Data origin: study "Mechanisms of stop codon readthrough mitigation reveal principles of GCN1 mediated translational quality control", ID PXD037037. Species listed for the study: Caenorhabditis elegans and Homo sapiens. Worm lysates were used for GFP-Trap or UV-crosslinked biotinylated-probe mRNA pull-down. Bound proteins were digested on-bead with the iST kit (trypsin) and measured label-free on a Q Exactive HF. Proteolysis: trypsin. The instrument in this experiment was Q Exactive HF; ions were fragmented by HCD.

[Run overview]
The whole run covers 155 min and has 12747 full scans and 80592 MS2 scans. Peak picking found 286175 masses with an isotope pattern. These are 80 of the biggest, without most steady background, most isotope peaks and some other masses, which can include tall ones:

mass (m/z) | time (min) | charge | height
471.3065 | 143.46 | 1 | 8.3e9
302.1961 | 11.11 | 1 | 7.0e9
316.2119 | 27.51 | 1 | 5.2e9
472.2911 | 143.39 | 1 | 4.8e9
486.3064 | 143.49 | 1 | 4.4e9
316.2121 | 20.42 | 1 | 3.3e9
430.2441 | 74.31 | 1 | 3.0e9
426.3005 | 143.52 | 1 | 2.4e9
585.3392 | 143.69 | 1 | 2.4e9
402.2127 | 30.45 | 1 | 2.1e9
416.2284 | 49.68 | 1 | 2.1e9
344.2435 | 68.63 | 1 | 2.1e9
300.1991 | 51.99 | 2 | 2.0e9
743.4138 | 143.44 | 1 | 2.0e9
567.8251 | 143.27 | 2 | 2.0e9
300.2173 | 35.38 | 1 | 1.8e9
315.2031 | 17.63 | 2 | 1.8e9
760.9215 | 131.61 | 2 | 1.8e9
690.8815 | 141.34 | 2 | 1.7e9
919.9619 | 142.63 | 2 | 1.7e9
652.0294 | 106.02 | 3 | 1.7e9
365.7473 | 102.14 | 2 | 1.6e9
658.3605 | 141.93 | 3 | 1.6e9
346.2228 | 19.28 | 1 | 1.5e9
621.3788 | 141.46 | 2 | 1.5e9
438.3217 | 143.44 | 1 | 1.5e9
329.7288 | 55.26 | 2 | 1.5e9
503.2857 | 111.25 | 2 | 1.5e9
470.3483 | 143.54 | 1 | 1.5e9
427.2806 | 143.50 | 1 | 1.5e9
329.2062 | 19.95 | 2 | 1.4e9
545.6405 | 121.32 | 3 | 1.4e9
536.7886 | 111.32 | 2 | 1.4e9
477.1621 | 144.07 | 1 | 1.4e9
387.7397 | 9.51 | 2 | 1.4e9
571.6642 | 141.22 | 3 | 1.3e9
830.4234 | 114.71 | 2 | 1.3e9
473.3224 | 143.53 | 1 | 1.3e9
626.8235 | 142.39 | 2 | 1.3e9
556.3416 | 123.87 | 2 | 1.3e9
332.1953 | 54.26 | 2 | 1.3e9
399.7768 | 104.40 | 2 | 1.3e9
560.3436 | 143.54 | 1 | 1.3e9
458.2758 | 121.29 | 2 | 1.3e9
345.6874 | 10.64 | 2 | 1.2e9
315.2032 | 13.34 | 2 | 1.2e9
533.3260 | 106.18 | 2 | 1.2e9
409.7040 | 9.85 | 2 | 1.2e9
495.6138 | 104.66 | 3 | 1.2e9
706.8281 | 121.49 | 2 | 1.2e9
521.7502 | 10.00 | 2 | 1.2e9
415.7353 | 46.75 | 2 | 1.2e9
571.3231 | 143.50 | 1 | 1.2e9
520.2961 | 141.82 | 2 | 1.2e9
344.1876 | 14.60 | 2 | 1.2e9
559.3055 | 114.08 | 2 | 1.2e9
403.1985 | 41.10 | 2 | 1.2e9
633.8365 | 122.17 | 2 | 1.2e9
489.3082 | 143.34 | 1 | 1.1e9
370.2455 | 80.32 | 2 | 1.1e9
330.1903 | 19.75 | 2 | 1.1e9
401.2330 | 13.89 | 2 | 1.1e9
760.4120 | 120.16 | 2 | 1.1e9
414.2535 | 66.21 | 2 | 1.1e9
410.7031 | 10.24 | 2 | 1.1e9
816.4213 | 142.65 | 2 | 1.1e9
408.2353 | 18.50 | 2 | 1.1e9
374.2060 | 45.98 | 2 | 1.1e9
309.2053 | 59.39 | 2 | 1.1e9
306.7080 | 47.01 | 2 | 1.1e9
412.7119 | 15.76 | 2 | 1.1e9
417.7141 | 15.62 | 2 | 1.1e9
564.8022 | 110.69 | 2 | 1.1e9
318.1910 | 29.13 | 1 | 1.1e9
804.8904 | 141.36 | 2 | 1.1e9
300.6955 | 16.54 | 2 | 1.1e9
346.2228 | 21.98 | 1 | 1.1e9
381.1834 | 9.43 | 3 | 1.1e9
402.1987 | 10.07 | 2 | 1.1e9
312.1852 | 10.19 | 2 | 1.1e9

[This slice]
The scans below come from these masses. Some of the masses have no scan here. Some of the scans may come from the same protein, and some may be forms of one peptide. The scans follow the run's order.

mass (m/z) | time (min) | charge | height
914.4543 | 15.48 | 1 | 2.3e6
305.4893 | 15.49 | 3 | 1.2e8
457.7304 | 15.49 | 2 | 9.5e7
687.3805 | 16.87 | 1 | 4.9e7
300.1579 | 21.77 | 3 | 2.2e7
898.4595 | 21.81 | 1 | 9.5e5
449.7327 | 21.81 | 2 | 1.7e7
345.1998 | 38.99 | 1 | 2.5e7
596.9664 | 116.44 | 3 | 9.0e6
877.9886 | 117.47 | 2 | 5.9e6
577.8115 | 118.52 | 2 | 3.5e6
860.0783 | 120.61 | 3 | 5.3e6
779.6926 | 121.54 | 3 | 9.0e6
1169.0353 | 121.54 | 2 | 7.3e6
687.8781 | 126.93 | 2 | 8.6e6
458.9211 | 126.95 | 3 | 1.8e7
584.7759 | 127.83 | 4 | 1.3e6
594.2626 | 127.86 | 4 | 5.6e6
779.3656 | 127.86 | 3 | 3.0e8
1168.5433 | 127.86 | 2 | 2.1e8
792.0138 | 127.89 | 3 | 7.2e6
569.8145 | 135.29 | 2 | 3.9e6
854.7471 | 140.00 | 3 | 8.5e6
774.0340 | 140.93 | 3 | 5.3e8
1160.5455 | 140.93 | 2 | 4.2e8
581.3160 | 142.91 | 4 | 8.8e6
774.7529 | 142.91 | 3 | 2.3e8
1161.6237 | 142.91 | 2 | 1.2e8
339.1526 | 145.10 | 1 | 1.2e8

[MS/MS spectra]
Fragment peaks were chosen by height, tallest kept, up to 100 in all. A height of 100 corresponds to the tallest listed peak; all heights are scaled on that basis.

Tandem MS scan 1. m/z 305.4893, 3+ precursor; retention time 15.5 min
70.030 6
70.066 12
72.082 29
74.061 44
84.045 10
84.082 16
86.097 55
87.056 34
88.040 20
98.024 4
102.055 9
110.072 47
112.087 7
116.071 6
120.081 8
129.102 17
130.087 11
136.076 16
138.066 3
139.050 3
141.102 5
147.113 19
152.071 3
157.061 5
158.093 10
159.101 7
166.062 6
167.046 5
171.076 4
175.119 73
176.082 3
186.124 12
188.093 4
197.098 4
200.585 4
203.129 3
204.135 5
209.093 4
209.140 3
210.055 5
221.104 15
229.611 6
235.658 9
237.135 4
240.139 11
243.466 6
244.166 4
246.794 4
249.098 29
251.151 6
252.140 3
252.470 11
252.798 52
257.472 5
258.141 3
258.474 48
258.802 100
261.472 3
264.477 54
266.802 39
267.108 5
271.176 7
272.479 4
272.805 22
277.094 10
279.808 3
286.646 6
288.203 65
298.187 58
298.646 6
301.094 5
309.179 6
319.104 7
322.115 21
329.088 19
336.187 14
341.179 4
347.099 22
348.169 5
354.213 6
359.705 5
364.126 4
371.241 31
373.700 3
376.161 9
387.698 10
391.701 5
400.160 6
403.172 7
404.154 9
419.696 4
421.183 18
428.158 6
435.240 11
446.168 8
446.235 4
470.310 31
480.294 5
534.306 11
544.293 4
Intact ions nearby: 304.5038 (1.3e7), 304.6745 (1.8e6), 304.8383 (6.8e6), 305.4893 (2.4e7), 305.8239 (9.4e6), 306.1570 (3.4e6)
Top candidate: NEHVM(ox)IR
Probability: 0.99
From: Eukaryotic translation initiation factor 5A-1 (iff-1, P34563)
Peak identities: 175.12 is y1+, 288.20 is y2+, 435.24 is y3+, 534.31 is y4+, 336.19 is y5++, 158.09 is y1-NH3+, 271.18 is y2-NH3+, 371.24 is y3-CH4SO+, 470.31 is y4-CH4SO+, 391.70 is y6-H2O++, 364.13 is b3-NH3+, 87.06 is a1+, 72.08 is immonium V, 84.05 is immonium E-H2O, 86.10 is immonium L/I, 102.06 is immonium E, 110.07 is immonium H, 112.09 is immonium R-NH3

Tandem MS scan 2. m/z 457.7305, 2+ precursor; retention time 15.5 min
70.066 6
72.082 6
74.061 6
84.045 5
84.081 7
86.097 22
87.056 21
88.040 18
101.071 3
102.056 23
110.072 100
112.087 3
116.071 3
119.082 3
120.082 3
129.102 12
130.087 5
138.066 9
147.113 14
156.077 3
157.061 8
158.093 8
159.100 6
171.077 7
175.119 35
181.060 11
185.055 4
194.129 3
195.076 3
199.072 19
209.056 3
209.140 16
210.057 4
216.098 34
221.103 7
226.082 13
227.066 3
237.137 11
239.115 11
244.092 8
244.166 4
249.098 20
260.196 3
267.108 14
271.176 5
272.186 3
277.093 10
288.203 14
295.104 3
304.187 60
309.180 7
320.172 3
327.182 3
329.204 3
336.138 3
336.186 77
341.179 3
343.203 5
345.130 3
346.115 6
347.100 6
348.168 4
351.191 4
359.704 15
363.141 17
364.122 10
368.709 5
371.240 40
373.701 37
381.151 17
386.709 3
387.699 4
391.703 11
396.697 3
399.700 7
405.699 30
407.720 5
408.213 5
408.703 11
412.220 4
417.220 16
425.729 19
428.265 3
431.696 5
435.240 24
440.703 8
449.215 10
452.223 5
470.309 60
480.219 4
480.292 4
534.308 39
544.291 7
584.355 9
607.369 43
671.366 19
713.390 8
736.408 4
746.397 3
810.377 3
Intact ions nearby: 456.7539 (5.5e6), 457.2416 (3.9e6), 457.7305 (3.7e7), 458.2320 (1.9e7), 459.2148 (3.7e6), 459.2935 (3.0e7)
Same neutral mass as scan 1, at another charge and at about the same time. Recurring here: that scan's y1+, y2+, y3+, y4+ and y5++.
Top candidate: NEHVM(ox)IR
Probability: 0.99
From: Eukaryotic translation initiation factor 5A-1 (iff-1, P34563)
Peak identities: 175.12 is y1+, 288.20 is y2+, 435.24 is y3+, 534.31 is y4+, 671.37 is y5+, 336.19 is y5++, 244.09 is b2+, 381.15 is b3+, 480.22 is b4+, 158.09 is y1-NH3+, 271.18 is y2-NH3+, 371.24 is y3-CH4SO+, 470.31 is y4-CH4SO+, 607.37 is y5-CH4SO+, 304.19 is y5-CH4SO++, 736.41 is y6-CH4SO+, 391.70 is y6-H2O++, 226.08 is b2-H2O+, 227.07 is b2-NH3+, 363.14 is b3-H2O+, 364.12 is b3-NH3+, 87.06 is a1+, 216.10 is a2+, 452.22 is a4+, 425.73 is parent-CH4SO++, 449.22 is parent-NH3++, 72.08 is immonium V, 84.05 is immonium E-H2O, 86.10 is immonium L/I, 102.06 is immonium E, 110.07 is immonium H, 112.09 is immonium R-NH3

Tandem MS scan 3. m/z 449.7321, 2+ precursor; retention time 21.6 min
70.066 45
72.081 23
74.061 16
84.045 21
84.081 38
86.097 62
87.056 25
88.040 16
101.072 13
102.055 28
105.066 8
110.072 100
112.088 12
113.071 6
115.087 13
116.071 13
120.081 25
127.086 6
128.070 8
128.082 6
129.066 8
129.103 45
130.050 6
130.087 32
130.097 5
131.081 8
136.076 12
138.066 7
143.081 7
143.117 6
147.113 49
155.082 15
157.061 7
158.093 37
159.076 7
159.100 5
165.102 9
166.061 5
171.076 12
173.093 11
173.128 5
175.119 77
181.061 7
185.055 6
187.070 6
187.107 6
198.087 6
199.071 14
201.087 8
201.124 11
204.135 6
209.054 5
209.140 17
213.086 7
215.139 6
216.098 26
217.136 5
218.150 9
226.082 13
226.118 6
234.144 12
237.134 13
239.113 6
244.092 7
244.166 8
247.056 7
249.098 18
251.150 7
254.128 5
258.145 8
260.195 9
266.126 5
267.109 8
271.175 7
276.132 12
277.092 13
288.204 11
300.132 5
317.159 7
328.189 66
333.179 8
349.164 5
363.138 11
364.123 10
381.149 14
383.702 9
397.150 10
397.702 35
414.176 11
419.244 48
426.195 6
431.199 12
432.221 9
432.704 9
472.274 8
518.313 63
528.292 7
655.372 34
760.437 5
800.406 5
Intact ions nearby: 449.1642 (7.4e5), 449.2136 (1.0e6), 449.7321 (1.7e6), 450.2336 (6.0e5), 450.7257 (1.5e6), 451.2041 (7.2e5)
Relative to scan 1, this peptide measures about 16.00 Da lighter. Shared peaks include scan 1's y1+ and y2+. Shifted by that mass, divided by the ion's charge: that scan's y3+ to 419.24, y4+ to 518.31, y5++ to 328.19.
Top candidate: NEHVMIR
Probability: 0.95
From: Eukaryotic translation initiation factor 5A-1 (iff-1, P34563)
Peak identities: 175.12 is y1+, 288.20 is y2+, 419.24 is y3+, 518.31 is y4+, 655.37 is y5+, 328.19 is y5++, 244.09 is b2+, 381.15 is b3+, 158.09 is y1-NH3+, 271.18 is y2-NH3+, 251.15 is y4-NH3++, 383.70 is y6-H2O++, 226.08 is b2-H2O+, 363.14 is b3-H2O+, 364.12 is b3-NH3+, 87.06 is a1+, 216.10 is a2+, 209.14 is internal HV-CO, 237.13 is internal HV, 239.11 is internal EH-CO, 249.10 is internal EH-H2O, 267.11 is internal EH, 72.08 is immonium V, 84.05 is immonium E-H2O, 86.10 is immonium L/I, 102.06 is immonium E, 110.07 is immonium H, 112.09 is immonium R-NH3

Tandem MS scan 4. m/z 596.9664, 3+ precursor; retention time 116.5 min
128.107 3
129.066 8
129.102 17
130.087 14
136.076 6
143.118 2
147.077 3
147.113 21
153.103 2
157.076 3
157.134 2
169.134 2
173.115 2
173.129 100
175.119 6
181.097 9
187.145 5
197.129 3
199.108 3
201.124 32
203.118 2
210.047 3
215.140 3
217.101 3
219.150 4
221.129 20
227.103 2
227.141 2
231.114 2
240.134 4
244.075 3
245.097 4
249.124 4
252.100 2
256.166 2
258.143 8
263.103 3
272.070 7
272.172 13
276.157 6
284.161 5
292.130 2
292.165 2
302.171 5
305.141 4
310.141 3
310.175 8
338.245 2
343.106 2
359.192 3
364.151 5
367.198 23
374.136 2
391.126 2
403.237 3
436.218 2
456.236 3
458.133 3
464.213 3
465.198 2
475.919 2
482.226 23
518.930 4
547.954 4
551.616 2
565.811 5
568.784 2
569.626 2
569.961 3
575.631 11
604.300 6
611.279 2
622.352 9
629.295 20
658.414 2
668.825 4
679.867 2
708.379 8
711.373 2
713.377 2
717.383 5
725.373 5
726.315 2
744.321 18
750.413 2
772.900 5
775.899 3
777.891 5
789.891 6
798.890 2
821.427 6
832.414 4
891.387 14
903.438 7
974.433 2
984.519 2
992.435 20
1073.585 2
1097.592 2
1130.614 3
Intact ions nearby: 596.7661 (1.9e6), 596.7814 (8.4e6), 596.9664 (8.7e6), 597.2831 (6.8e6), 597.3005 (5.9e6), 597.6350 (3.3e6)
Top candidate: M(ox)PEGDLGNTIREALEK
Probability: 0.90
From: Eukaryotic translation initiation factor 5A-1 (iff-1, P34563)
Peak identities: 147.11 is y1+, 276.16 is y2+, 1073.59 is y9+, 1130.61 is y10+, 565.81 is y10++, 622.35 is y11++, 679.87 is y12++, 708.38 is y13++, 772.90 is y14++, 821.43 is y15++, 547.95 is y15+++, 245.10 is b2+, 374.14 is b3+, 129.10 is y1-H2O+, 130.09 is y1-NH3+, 258.14 is y2-H2O+, 181.10 is b2-CH4SO+, 310.14 is b3-CH4SO+, 217.10 is a2+, 575.63 is parent-CH4SO+++

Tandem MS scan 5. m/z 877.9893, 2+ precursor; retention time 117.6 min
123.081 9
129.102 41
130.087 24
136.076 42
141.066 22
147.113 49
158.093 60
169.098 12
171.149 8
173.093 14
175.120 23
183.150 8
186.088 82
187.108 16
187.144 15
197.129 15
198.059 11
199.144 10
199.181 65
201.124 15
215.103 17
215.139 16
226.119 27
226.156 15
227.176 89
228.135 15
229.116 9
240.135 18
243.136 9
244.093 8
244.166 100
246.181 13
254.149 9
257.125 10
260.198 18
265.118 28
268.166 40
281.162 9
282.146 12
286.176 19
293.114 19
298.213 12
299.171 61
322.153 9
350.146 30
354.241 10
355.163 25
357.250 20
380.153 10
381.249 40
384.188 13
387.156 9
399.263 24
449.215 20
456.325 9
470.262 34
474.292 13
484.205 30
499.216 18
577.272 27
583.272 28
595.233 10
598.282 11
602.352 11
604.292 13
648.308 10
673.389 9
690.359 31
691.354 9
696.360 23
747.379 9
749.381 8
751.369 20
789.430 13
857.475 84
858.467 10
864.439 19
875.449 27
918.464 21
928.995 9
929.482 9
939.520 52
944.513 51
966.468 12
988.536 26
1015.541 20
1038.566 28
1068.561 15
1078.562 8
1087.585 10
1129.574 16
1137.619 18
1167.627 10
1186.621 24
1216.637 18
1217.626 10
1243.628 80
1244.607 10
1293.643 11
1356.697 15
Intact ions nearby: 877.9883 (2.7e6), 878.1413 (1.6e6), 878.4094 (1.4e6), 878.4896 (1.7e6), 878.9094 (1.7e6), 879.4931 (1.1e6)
Top candidate: LLATLGGNASPSAQDVLK
Probability: 0.99
From: Large ribosomal subunit protein P2 (rplp-2.1, O01504)
Peak identities: 147.11 is y1+, 260.20 is y2+, 474.29 is y4+, 602.35 is y5+, 673.39 is y6+, 857.48 is y8+, 944.51 is y9+, 1015.54 is y10+, 1129.57 is y11+, 1186.62 is y12+, 1243.63 is y13+, 227.18 is b2+, 298.21 is b3+, 399.26 is b4+, 129.10 is y1-H2O+, 130.09 is y1-NH3+, 381.25 is b4-H2O+, 199.18 is a2+, 228.14 is internal LGG, 268.17 is internal LAT-H2O, 286.18 is internal LAT, 384.19 is internal PSAQ, 499.22 is internal PSAQD, 598.28 is internal PSAQDV

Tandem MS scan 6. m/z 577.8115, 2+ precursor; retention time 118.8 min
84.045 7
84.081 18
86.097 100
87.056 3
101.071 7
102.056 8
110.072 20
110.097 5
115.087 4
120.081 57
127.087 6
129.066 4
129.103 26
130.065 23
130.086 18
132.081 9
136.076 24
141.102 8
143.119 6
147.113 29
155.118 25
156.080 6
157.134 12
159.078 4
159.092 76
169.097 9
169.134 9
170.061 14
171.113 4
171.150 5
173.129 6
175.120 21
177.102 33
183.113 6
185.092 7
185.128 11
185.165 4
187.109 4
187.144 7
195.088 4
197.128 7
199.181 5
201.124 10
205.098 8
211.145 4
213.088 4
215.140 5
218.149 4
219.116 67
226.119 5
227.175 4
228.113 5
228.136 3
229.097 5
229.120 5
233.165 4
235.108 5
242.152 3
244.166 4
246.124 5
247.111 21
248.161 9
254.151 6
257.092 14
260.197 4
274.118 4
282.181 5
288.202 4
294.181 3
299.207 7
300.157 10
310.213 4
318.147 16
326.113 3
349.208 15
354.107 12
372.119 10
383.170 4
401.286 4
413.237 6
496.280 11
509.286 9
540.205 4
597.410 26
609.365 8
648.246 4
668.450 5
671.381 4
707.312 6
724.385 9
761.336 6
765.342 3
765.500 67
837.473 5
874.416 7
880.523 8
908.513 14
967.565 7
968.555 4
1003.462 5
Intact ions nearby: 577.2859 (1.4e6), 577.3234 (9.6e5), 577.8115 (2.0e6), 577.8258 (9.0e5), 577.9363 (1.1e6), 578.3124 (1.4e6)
Top candidate: M(ox)VAIDIFTTK
Probability: 0.99
From: Eukaryotic translation initiation factor 5A-1 (iff-1, P34563)
Peak identities: 147.11 is y1+, 248.16 is y2+, 349.21 is y3+, 496.28 is y4+, 609.37 is y5+, 724.39 is y6+, 837.47 is y7+, 908.51 is y8+, 247.11 is b2+, 318.15 is b3+, 129.10 is y1-H2O+, 130.09 is y1-NH3+, 183.11 is b2-CH4SO+, 229.10 is b2-H2O+, 254.15 is b3-CH4SO+, 219.12 is a2+, 300.16 is internal AID, 84.08 is immonium K-NH3, 86.10 is immonium L/I, 120.08 is immonium F

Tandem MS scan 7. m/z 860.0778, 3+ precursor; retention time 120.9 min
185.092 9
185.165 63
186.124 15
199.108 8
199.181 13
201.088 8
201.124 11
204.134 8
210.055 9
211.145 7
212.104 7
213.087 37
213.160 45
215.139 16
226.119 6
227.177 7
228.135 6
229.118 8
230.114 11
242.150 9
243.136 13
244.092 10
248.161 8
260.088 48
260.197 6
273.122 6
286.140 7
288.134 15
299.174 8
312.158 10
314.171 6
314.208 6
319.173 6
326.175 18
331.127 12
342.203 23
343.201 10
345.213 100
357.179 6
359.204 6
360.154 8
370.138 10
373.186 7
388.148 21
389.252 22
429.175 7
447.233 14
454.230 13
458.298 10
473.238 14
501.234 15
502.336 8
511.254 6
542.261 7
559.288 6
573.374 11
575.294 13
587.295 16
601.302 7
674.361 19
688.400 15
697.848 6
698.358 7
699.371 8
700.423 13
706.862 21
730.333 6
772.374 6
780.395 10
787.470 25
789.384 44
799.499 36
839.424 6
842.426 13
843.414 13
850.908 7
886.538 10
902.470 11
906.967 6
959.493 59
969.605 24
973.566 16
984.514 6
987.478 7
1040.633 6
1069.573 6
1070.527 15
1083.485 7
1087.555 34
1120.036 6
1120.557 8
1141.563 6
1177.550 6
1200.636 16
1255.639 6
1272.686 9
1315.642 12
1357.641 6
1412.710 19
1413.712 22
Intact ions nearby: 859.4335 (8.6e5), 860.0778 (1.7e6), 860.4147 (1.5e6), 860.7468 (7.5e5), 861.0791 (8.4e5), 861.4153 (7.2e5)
Top candidate: VLEAGGLDC(cam)DM(ox)ENANSVVDALK(cam)GK
Probability: 0.70
Alternative assignments: VLEAGGLDC(cam)DM(ox)ENANSVVDALKGK(cam) (0.05); something unlisted (0.25)
Localization is not certain.
From: Large ribosomal subunit protein P2 (rplp-2.1, O01504), if the peptide is right
Peak identities for the first candidate: 204.13 is y2+, 389.25 is y3+, 502.34 is y4+, 573.37 is y5+, 688.40 is y6+, 787.47 is y7+, 886.54 is y8+, 973.57 is y9+, 1272.69 is y12+, 1083.49 is y20++, 213.16 is b2+, 342.20 is b3+, 186.12 is y2-H2O+, 185.17 is a2+, 314.21 is a3+

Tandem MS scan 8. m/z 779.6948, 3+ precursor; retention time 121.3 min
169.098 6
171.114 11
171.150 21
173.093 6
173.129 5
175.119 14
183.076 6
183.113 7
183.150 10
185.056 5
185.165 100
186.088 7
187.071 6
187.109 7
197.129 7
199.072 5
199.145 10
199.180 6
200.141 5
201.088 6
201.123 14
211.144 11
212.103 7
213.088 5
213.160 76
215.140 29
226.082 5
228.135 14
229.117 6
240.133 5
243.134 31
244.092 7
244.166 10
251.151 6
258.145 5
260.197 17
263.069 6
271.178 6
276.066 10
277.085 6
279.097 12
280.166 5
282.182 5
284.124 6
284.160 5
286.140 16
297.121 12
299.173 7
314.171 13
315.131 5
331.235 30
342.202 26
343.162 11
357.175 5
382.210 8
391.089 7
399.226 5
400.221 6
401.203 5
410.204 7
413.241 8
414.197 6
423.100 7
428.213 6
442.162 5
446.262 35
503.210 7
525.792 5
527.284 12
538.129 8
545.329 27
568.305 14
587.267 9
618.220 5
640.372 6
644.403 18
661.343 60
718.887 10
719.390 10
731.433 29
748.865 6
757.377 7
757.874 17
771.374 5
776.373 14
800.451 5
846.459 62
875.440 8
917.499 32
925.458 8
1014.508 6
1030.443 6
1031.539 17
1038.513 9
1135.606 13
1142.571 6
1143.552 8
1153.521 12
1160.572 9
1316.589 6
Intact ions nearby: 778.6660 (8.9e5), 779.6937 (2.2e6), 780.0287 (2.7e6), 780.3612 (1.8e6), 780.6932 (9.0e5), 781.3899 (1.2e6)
Top candidate: VLEAGGLDC(cam)DM(ox)ENAN(deam)SVVDALK
Probability: 0.99
From: Large ribosomal subunit protein P2 (rplp-2.1, O01504)
Peak identities: 260.20 is y2+, 331.24 is y3+, 446.26 is y4+, 545.33 is y5+, 644.40 is y6+, 731.43 is y7+, 846.46 is y8+, 917.50 is y9+, 1031.54 is y10+, 1160.57 is y11+, 213.16 is b2+, 342.20 is b3+, 413.24 is b4+, 527.28 is b6+, 640.37 is b7+, 1030.44 is b10+, 1014.51 is y10-NH3+, 1142.57 is y11-H2O+, 1143.55 is y11-NH3+, 185.17 is a2+, 169.10 is internal SV-H2O, 171.11 is internal GL, 171.15 is internal VV-CO, 173.09 is internal EA-CO, 183.08 is internal EA-H2O, 186.09 is internal NA, 187.07 is internal AN(deam), 187.11 is internal SV, 199.15 is internal VV, 201.09 is internal EA, 201.12 is internal LD-CO, 215.14 is internal LE-CO, 226.08 is internal EN-H2O, 228.14 is internal GGL, 229.12 is internal LD, 243.13 is internal LE, 244.09 is internal EN, 263.07 is internal DM(ox), 276.07 is internal DC(cam), 277.09 is internal M(ox)E, 286.14 is internal GLD, 297.12 is internal ENA-H2O, 299.17 is internal AGGL, 314.17 is internal LEA, 315.13 is internal ENA, 343.16 is internal GGLD, 391.09 is internal DC(cam)D, 399.23 is internal VDAL, 401.20 is internal N(deam)SVV, 423.10 is internal C(cam)DM(ox), 538.13 is internal DC(cam)DM(ox)

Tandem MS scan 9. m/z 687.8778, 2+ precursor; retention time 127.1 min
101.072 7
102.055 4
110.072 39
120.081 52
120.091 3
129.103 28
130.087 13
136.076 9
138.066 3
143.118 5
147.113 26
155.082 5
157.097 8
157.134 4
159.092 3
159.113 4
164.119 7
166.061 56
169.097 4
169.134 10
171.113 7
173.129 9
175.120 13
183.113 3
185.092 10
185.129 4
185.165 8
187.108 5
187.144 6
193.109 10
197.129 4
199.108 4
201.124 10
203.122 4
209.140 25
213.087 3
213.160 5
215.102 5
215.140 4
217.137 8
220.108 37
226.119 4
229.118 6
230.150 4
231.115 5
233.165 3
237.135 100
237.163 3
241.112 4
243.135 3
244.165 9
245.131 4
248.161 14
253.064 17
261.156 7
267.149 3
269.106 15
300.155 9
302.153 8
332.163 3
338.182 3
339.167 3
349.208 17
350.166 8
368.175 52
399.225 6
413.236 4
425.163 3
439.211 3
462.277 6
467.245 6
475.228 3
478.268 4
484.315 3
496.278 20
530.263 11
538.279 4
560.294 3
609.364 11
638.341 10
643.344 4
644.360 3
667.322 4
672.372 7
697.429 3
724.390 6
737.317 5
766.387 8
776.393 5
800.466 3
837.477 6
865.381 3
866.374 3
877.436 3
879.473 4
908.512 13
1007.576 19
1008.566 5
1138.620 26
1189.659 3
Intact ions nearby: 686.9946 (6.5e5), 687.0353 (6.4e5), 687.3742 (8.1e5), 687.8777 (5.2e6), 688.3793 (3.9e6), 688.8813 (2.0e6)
Relative to scan 6, the neutral mass is about 220.13 Da heavier. The peaks in common include scan 6's y1+, y2+, y3+, y4+, y5+, y6+, y7+ and y8+. Moved by the same mass: that scan's b2+ to 467.25 (b4+ here), b3+ to 538.28 (b5+ here).
Top candidate: VHMVAIDIFTTK
Probability: 0.99
From: Eukaryotic translation initiation factor 5A-1 (iff-1, P34563)
Peak identities: 147.11 is y1+, 248.16 is y2+, 349.21 is y3+, 496.28 is y4+, 609.36 is y5+, 724.39 is y6+, 837.48 is y7+, 908.51 is y8+, 1007.58 is y9+, 1138.62 is y10+, 638.34 is y11++, 237.14 is b2+, 368.18 is b3+, 467.25 is b4+, 538.28 is b5+, 766.39 is b7+, 879.47 is b8+, 129.10 is y1-H2O+, 130.09 is y1-NH3+, 230.15 is y2-H2O+, 478.27 is y4-H2O+, 350.17 is b3-H2O+, 209.14 is a2+, 143.12 is internal VA-CO, 157.13 is internal AI-CO, 171.11 is internal VA, 185.13 is internal AI, 201.12 is internal ID-CO, 203.12 is internal MV-CO, 229.12 is internal ID, 231.12 is internal MV, 241.11 is internal HM-CO, 269.11 is internal HM, 300.16 is internal AID, 302.15 is internal MVA, 399.23 is internal VAID, 439.21 is internal HMVA, 110.07 is immonium H, 120.08 is immonium F

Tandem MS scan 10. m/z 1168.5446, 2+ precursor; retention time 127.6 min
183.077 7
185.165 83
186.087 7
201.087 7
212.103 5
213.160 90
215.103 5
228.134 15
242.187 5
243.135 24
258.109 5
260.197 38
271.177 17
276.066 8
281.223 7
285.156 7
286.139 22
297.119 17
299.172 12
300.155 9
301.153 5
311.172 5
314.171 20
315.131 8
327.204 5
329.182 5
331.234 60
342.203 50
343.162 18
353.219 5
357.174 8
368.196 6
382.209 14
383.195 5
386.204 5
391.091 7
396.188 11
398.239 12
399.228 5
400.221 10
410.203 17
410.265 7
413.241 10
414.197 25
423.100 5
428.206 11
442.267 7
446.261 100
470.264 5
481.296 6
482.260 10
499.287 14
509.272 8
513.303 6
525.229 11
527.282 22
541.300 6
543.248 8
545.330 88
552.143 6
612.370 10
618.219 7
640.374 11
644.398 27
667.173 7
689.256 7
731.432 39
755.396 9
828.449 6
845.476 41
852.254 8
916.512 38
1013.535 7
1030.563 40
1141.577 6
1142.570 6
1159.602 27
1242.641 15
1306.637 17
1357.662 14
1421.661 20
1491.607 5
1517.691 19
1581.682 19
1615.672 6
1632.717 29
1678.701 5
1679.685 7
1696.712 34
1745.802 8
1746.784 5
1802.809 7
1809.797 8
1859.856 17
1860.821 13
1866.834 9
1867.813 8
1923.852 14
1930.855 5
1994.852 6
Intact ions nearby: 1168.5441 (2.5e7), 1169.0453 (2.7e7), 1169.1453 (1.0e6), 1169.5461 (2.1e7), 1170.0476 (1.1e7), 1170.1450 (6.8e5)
Compared with scan 8, the neutral mass is about 0.99 Da lighter. The peaks in common include scan 8's b6+, b7+, y2+, y3+, y4+, y5+, y6+ and y7+. Shifted by that mass: that scan's y8+ to 845.48, y9+ to 916.51, y10+ to 1030.56, y11+ to 1159.60.
Top candidate: VLEAGGLDC(cam)DM(ox)ENANSVVDALK
Probability: 0.99
From: Large ribosomal subunit protein P2 (rplp-2.1, O01504)
Peak identities: 260.20 is y2+, 331.23 is y3+, 446.26 is y4+, 545.33 is y5+, 644.40 is y6+, 731.43 is y7+, 845.48 is y8+, 916.51 is y9+, 1030.56 is y10+, 1159.60 is y11+, 1306.64 is y12+, 1421.66 is y13+, 1581.68 is y14+, 1696.71 is y15+, 1809.80 is y16+, 1866.83 is y17+, 1923.85 is y18+, 213.16 is b2+, 342.20 is b3+, 413.24 is b4+, 470.26 is b5+, 527.28 is b6+, 640.37 is b7+, 755.40 is b8+, 1491.61 is b14+, 242.19 is y2-H2O+, 828.45 is y8-NH3+, 1013.54 is y10-NH3+, 1141.58 is y11-H2O+, 1142.57 is y11-NH3+, 1242.64 is y12-CH4SO+, 1357.66 is y13-CH4SO+, 1517.69 is y14-CH4SO+, 1632.72 is y15-CH4SO+, 1678.70 is y15-H2O+, 1679.69 is y15-NH3+, 1745.80 is y16-CH4SO+, 1859.86 is y18-CH4SO+, 509.27 is b6-H2O+, 185.17 is a2+, 442.27 is a5+, 499.29 is a6+, 612.37 is a7+, 183.08 is internal EA-H2O, 186.09 is internal NA, 201.09 is internal EA, 215.10 is internal VD, 228.13 is internal GGL, 243.14 is internal LE, 258.11 is internal EAG, 276.07 is internal DC(cam), 286.14 is internal GLD, 297.12 is internal ENA-H2O, 299.17 is internal AGGL, 300.16 is internal DAL, 301.15 is internal NSV, 314.17 is internal LEA, 315.13 is internal ENA, 343.16 is internal GGLD, 391.09 is internal DC(cam)D, 399.23 is internal VDAL, 400.22 is internal NSVV, 423.10 is internal C(cam)DM(ox), 552.14 is internal C(cam)DM(ox)E

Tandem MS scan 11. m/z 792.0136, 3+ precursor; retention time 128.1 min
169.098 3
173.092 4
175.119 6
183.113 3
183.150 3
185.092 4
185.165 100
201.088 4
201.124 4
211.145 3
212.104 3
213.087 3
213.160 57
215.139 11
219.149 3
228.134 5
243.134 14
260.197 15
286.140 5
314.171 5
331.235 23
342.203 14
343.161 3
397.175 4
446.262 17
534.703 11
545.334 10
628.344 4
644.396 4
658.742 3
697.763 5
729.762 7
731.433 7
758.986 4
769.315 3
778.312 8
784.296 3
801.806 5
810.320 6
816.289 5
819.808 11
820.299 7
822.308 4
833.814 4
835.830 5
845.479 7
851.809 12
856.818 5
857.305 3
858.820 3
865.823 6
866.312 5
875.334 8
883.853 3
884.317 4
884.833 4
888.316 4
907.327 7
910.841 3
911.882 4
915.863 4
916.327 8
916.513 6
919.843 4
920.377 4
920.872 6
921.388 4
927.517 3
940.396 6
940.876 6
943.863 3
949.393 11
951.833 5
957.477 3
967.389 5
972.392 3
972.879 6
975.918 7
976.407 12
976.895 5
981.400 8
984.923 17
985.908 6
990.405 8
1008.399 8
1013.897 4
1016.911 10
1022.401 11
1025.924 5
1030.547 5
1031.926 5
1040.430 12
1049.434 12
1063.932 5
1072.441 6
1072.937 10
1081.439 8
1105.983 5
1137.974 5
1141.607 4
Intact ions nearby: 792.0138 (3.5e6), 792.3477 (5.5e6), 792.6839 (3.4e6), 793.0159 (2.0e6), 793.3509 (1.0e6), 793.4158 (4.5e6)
Relative to scan 10, this peptide measures about 37.94 Da heavier. Shared peaks include scan 10's y3+, y4+, y5+, y6+, y7+, y8+, y9+ and y10+.
Top candidate: VLEAGGLDC(cam)DM(ox)ENANSVVDALK and a calcium ion in place of two protons (+37.947 Da), position not fixed by the fragments
Probability: 0.90
From: Large ribosomal subunit protein P2 (rplp-2.1, O01504)
Peak identities: 260.20 is y2+, 331.24 is y3+, 446.26 is y4+, 545.33 is y5+, 644.40 is y6+, 731.43 is y7+, 845.48 is y8+, 916.51 is y9+, 1030.55 is y10+, 810.32 is y14++, 981.40 is y18++, 1016.91 is y19++, 1081.44 is y20++, 1137.97 is y21++, 758.99 is y21+++, 213.16 is b2+, 342.20 is b3+, 801.81 is y14-NH3++, 858.82 is y15-H2O++, 915.86 is y16-NH3++, 972.39 is y18-H2O++, 972.88 is y18-NH3++, 984.92 is y19-CH4SO++, 1008.40 is y19-NH3++, 1049.43 is y20-CH4SO++, 1072.44 is y20-H2O++, 1072.94 is y20-NH3++, 1105.98 is y21-CH4SO++, 185.17 is a2+, 173.09 is internal EA-CO, 201.09 is internal EA, 215.14 is internal LE-CO, 228.13 is internal GGL, 243.13 is internal LE, 286.14 is internal GLD, 314.17 is internal LEA, 343.16 is internal GGLD

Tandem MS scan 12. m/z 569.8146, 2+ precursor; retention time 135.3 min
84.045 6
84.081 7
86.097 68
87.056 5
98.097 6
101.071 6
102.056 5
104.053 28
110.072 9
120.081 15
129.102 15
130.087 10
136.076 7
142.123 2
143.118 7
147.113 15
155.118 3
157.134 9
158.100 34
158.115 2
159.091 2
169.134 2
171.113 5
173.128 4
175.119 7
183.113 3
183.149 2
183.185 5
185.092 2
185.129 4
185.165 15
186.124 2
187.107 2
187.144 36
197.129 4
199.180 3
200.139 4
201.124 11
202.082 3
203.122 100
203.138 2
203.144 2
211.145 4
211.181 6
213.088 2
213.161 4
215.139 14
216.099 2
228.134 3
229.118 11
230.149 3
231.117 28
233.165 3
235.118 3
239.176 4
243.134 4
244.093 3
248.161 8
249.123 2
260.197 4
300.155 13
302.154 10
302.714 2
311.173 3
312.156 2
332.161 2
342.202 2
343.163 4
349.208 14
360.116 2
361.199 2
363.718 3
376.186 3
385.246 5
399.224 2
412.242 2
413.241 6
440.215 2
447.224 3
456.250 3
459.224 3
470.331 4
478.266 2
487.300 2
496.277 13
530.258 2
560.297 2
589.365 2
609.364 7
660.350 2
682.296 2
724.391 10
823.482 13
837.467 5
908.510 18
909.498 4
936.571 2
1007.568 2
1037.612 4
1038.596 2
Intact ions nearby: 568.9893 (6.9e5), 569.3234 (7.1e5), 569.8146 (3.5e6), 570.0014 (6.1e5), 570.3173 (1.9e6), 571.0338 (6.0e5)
Relative to scan 6, the neutral mass is about 15.99 Da lighter. Shared peaks include scan 6's y1+, y2+, y3+, y4+, y5+, y6+, y7+ and y8+. Shifted by that mass: scan 6's b2+ to 231.12, b3+ to 302.15.
Top candidate: MVAIDIFTTK
Probability: 0.99
From: Eukaryotic translation initiation factor 5A-1 (iff-1, P34563)
Peak identities: 147.11 is y1+, 248.16 is y2+, 349.21 is y3+, 496.28 is y4+, 609.36 is y5+, 724.39 is y6+, 837.47 is y7+, 908.51 is y8+, 1007.57 is y9+, 231.12 is b2+, 302.15 is b3+, 530.26 is b5+, 129.10 is y1-H2O+, 130.09 is y1-NH3+, 230.15 is y2-H2O+, 478.27 is y4-H2O+, 203.12 is a2+, 143.12 is internal VA-CO, 157.13 is internal AI-CO, 171.11 is internal VA, 185.13 is internal AI, 201.12 is internal ID-CO, 229.12 is internal ID, 249.12 is internal FT, 300.16 is internal AID, 342.20 is internal IDI, 376.19 is internal DIF, 399.22 is internal VAID, 413.24 is internal AIDI, 84.08 is immonium K-NH3, 86.10 is immonium L/I, 104.05 is immonium M, 120.08 is immonium F

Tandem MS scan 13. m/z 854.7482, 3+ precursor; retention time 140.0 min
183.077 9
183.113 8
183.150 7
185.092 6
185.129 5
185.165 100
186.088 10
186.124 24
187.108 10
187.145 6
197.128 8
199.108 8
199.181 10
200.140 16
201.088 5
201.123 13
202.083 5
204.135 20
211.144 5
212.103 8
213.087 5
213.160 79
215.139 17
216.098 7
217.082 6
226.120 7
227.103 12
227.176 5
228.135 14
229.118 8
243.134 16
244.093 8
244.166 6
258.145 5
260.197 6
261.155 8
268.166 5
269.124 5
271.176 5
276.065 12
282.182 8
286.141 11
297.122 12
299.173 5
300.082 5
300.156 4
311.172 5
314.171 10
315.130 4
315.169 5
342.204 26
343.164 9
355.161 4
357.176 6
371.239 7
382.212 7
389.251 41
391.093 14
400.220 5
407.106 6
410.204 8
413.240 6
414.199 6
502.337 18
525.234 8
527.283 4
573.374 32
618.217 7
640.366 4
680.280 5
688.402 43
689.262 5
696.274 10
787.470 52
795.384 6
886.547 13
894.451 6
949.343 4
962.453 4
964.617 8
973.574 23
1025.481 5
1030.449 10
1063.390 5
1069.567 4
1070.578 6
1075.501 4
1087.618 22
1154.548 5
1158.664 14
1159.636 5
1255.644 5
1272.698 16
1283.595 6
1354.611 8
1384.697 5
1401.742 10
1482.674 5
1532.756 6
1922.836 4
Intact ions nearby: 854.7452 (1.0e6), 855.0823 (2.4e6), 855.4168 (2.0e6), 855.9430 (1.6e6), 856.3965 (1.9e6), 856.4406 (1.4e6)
Top candidate: VLEAGGLDC(cam)DMENANSVVDALK(cam)GK
Probability: 0.40
Alternative assignments: VLEAGGLDC(cam)DMENANSVVDALKGK(cam) (0.35); something unlisted (0.25)
Localization is not certain.
From: Large ribosomal subunit protein P2 (rplp-2.1, O01504), if the peptide is right
Peak identities for the first candidate: 204.14 is y2+, 389.25 is y3+, 502.34 is y4+, 573.37 is y5+, 688.40 is y6+, 787.47 is y7+, 886.55 is y8+, 973.57 is y9+, 1087.62 is y10+, 1158.66 is y11+, 1272.70 is y12+, 1401.74 is y13+, 1075.50 is y20++, 213.16 is b2+, 342.20 is b3+, 413.24 is b4+, 527.28 is b6+, 640.37 is b7+, 1030.45 is b10+, 186.12 is y2-H2O+, 187.11 is y2-NH3+, 371.24 is y3-H2O+, 1070.58 is y10-NH3+, 1384.70 is y13-NH3+, 185.17 is a2+, 183.08 is internal EA-H2O, 185.13 is internal AL, 186.09 is internal NA, 201.09 is internal EA, 201.12 is internal LD-CO, 202.08 is internal NS, 215.14 is internal LE-CO, 216.10 is internal EN-CO, 228.14 is internal GGL, 229.12 is internal LD, 243.13 is internal LE, 244.09 is internal EN, 276.07 is internal DC(cam), 286.14 is internal GLD, 297.12 is internal ENA-H2O, 299.17 is internal AGGL, 300.16 is internal DAL, 314.17 is internal LEA, 315.13 is internal ENA, 343.16 is internal GGLD, 391.09 is internal DC(cam)D, 400.22 is internal NSVV, 407.11 is internal C(cam)DM

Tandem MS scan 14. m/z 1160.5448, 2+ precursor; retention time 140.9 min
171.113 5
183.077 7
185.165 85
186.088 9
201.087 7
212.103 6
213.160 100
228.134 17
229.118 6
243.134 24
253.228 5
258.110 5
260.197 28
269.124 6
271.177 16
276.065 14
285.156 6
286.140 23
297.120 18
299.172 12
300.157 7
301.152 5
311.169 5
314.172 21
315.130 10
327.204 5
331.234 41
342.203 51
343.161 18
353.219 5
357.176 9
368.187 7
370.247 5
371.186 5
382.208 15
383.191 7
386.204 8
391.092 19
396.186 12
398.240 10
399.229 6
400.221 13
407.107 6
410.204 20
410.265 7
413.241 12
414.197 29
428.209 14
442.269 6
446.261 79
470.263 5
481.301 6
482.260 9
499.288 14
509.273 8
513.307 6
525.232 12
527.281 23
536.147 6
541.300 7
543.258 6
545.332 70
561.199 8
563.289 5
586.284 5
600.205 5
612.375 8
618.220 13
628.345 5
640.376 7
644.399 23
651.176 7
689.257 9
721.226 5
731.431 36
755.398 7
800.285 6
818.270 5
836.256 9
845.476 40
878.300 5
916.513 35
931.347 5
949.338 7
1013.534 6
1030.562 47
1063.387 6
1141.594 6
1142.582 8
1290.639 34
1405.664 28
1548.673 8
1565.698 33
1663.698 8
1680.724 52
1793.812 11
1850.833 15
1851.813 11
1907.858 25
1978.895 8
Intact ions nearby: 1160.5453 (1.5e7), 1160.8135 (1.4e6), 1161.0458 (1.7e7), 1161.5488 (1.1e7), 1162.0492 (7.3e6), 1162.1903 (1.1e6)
Relative to scan 10, the neutral mass is about 16.00 Da lighter. The peaks in common include that scan's y3+, y4+, y5+, y6+, y7+, y8+, y9+ and y10+. Shifted by that mass: that scan's y12+ to 1290.64, y13+ to 1405.66, y14+ to 1565.70, y15+ to 1680.72, y16+ to 1793.81.
Top candidate: VLEAGGLDC(cam)DMENANSVVDALK
Probability: 0.99
From: Large ribosomal subunit protein P2 (rplp-2.1, O01504)
Peak identities: 260.20 is y2+, 331.23 is y3+, 446.26 is y4+, 545.33 is y5+, 644.40 is y6+, 731.43 is y7+, 845.48 is y8+, 916.51 is y9+, 1030.56 is y10+, 1290.64 is y12+, 1405.66 is y13+, 1565.70 is y14+, 1680.72 is y15+, 1793.81 is y16+, 1850.83 is y17+, 1907.86 is y18+, 1978.90 is y19+, 213.16 is b2+, 342.20 is b3+, 413.24 is b4+, 470.26 is b5+, 527.28 is b6+, 755.40 is b8+, 1013.53 is y10-NH3+, 1141.59 is y11-H2O+, 1142.58 is y11-NH3+, 1548.67 is y14-NH3+, 1663.70 is y15-NH3+, 509.27 is b6-H2O+, 185.17 is a2+, 442.27 is a5+, 499.29 is a6+, 171.11 is internal GL, 183.08 is internal EA-H2O, 186.09 is internal NA, 201.09 is internal EA, 228.13 is internal GGL, 229.12 is internal LD, 243.13 is internal LE, 258.11 is internal EAG, 276.07 is internal DC(cam), 286.14 is internal GLD, 297.12 is internal ENA-H2O, 299.17 is internal AGGL, 300.16 is internal DAL, 301.15 is internal NSV, 314.17 is internal LEA, 315.13 is internal ENA, 343.16 is internal GGLD, 391.09 is internal DC(cam)D, 400.22 is internal NSVV, 407.11 is internal C(cam)DM, 536.15 is internal C(cam)DME

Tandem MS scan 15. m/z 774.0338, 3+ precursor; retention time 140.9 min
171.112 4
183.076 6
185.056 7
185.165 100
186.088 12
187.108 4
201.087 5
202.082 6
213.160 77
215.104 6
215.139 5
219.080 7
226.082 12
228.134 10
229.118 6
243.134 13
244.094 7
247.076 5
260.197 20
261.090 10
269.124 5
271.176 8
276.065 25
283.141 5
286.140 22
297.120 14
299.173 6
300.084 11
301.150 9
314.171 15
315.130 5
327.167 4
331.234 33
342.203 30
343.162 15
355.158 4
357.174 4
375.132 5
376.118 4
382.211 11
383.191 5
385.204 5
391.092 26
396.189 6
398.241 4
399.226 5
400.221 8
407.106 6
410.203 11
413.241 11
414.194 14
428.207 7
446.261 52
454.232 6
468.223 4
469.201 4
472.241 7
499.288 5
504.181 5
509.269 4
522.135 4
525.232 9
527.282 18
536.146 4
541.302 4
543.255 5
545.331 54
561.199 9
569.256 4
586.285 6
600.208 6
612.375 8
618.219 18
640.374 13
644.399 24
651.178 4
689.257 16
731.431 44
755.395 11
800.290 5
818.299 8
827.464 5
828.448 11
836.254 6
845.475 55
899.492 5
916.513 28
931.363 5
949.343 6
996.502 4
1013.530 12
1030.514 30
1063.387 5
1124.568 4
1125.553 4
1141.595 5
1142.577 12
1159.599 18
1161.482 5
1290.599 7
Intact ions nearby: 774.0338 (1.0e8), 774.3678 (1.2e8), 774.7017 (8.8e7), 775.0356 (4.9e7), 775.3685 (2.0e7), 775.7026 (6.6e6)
The same neutral mass as scan 14, at another charge and at about the same time. The peaks in common include that scan's y2+, y3+, y4+, y5+, y6+, y7+, y8+ and y9+.
Top candidate: VLEAGGLDC(cam)DMENANSVVDALK
Probability: 0.99
From: Large ribosomal subunit protein P2 (rplp-2.1, O01504)
Peak identities: 260.20 is y2+, 331.23 is y3+, 446.26 is y4+, 545.33 is y5+, 644.40 is y6+, 731.43 is y7+, 845.48 is y8+, 916.51 is y9+, 1159.60 is y11+, 213.16 is b2+, 342.20 is b3+, 413.24 is b4+, 527.28 is b6+, 640.37 is b7+, 755.40 is b8+, 827.46 is y8-H2O+, 828.45 is y8-NH3+, 899.49 is y9-NH3+, 1013.53 is y10-NH3+, 1141.60 is y11-H2O+, 1142.58 is y11-NH3+, 509.27 is b6-H2O+, 185.17 is a2+, 499.29 is a6+, 612.38 is a7+, 171.11 is internal GL, 183.08 is internal EA-H2O, 186.09 is internal NA, 187.11 is internal SV, 201.09 is internal EA, 202.08 is internal NS, 215.10 is internal VD, 215.14 is internal LE-CO, 219.08 is internal DM-CO, 226.08 is internal EN-H2O, 228.13 is internal GGL, 229.12 is internal LD, 243.13 is internal LE, 244.09 is internal EN, 247.08 is internal DM, 261.09 is internal ME, 276.07 is internal DC(cam), 283.14 is internal NSV-H2O, 286.14 is internal GLD, 297.12 is internal ENA-H2O, 299.17 is internal AGGL, 301.15 is internal NSV, 314.17 is internal LEA, 315.13 is internal ENA, 343.16 is internal GGLD, 375.13 is internal MEN, 376.12 is internal DME, 391.09 is internal DC(cam)D, 399.23 is internal VDAL, 400.22 is internal NSVV, 407.11 is internal C(cam)DM, 522.14 is internal DC(cam)DM, 536.15 is internal C(cam)DME

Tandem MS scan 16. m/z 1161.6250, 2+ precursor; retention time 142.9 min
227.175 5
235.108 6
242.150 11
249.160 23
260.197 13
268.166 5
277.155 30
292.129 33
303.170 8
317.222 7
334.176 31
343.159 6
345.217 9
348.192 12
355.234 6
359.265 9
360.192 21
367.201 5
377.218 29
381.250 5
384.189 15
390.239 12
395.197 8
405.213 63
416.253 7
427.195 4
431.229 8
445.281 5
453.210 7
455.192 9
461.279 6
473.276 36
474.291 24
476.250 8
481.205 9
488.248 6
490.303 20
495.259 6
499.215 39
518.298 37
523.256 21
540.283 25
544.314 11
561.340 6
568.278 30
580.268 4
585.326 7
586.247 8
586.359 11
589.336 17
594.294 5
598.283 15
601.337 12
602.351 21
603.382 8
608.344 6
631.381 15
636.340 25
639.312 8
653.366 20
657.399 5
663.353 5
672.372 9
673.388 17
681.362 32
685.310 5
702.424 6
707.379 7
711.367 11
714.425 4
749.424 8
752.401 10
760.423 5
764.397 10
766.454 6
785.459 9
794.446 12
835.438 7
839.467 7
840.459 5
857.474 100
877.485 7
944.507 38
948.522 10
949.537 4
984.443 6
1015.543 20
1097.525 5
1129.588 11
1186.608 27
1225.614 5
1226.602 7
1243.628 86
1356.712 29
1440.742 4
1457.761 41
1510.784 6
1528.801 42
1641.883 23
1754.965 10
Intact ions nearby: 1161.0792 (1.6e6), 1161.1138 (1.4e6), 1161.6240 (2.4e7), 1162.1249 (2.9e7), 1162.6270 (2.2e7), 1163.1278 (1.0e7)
Relative to scan 5, this peptide measures about 567.27 Da heavier. Shared peaks include that scan's y5+, y6+, y8+, y9+, y10+, y11+, y12+ and y13+. Shifted by that mass: that scan's b2+ to 794.45 (b7+ here).
Top candidate: YLGAYLLATLGGNASPSAQDVLK
Probability: 0.99
From: Large ribosomal subunit protein P2 (rplp-2.1, O01504)
Peak identities: 260.20 is y2+, 359.27 is y3+, 474.29 is y4+, 602.35 is y5+, 673.39 is y6+, 760.42 is y7+, 857.47 is y8+, 944.51 is y9+, 1015.54 is y10+, 1129.59 is y11+, 1186.61 is y12+, 1243.63 is y13+, 1356.71 is y14+, 1457.76 is y15+, 1528.80 is y16+, 1641.88 is y17+, 1754.97 is y18+, 277.16 is b2+, 334.18 is b3+, 405.21 is b4+, 568.28 is b5+, 681.36 is b6+, 794.45 is b7+, 585.33 is y5-NH3+, 839.47 is y8-H2O+, 1225.61 is y13-H2O+, 1226.60 is y13-NH3+, 1440.74 is y15-NH3+, 1510.78 is y16-H2O+, 663.35 is b6-H2O+, 948.52 is b9-H2O+, 249.16 is a2+, 377.22 is a4+, 540.28 is a5+, 653.37 is a6+, 766.45 is a7+, 227.18 is internal LL, 235.11 is internal AY, 242.15 is internal LGA, 292.13 is internal GAY, 343.16 is internal QDV, 348.19 is internal AYL, 384.19 is internal PSAQ, 390.24 is internal YLL, 461.28 is internal AYLL, 499.22 is internal PSAQD, 598.28 is internal PSAQDV

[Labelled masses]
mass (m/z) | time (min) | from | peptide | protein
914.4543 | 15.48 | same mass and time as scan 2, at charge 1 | NEHVM(ox)IR | iff-1
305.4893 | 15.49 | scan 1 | NEHVM(ox)IR | iff-1
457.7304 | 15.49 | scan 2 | NEHVM(ox)IR | iff-1
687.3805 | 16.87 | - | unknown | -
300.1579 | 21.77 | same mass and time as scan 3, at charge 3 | NEHVMIR | iff-1
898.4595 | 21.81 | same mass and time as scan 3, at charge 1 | NEHVMIR | iff-1
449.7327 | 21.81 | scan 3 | NEHVMIR | iff-1
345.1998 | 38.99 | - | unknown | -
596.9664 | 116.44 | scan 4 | M(ox)PEGDLGNTIREALEK | iff-1
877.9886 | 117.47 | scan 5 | LLATLGGNASPSAQDVLK | rplp-2.1
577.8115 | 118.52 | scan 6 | M(ox)VAIDIFTTK | iff-1
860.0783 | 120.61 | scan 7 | VLEAGGLDC(cam)DM(ox)ENANSVVDALK(cam)GK (uncertain) | rplp-2.1, if the peptide is right
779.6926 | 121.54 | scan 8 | VLEAGGLDC(cam)DM(ox)ENAN(deam)SVVDALK | rplp-2.1
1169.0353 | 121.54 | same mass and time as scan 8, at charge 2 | VLEAGGLDC(cam)DM(ox)ENAN(deam)SVVDALK | rplp-2.1
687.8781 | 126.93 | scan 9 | VHMVAIDIFTTK | iff-1
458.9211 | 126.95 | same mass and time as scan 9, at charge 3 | VHMVAIDIFTTK | iff-1
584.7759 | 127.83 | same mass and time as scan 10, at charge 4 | VLEAGGLDC(cam)DM(ox)ENANSVVDALK | rplp-2.1
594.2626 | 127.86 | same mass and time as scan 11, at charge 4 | VLEAGGLDC(cam)DM(ox)ENANSVVDALK + a calcium ion in place of two protons (+37.947 Da) (site open) | rplp-2.1
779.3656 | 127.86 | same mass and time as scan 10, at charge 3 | VLEAGGLDC(cam)DM(ox)ENANSVVDALK | rplp-2.1
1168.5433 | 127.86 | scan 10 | VLEAGGLDC(cam)DM(ox)ENANSVVDALK | rplp-2.1
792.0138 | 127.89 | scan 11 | VLEAGGLDC(cam)DM(ox)ENANSVVDALK plus a calcium ion in place of two protons (+37.947 Da), site not determined | rplp-2.1
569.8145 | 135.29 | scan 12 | MVAIDIFTTK | iff-1
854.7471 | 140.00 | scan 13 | VLEAGGLDC(cam)DMENANSVVDALK(cam)GK (only a guess) | rplp-2.1, if the peptide is right
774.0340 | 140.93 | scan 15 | VLEAGGLDC(cam)DMENANSVVDALK | rplp-2.1
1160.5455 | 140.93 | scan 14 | VLEAGGLDC(cam)DMENANSVVDALK | rplp-2.1
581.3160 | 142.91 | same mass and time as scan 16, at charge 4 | YLGAYLLATLGGNASPSAQDVLK | rplp-2.1
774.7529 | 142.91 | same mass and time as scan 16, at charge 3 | YLGAYLLATLGGNASPSAQDVLK | rplp-2.1
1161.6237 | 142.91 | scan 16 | YLGAYLLATLGGNASPSAQDVLK | rplp-2.1
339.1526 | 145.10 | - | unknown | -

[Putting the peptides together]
- Scans 1, 2, 3, 4, 6, 9 and 12: 4 peptides of Eukaryotic translation initiation factor 5A-1 (iff-1, P34563). These scans cover residues 32-38, 60-71 and 119-134 of its 161 residues.
- Scans 5, 8, 10, 11, 14, 15 and 16: 3 peptides of Large ribosomal subunit protein P2 (rplp-2.1, O01504). These scans cover residues 3-47 of its 107 residues. Scans 7 and 13 may belong here too.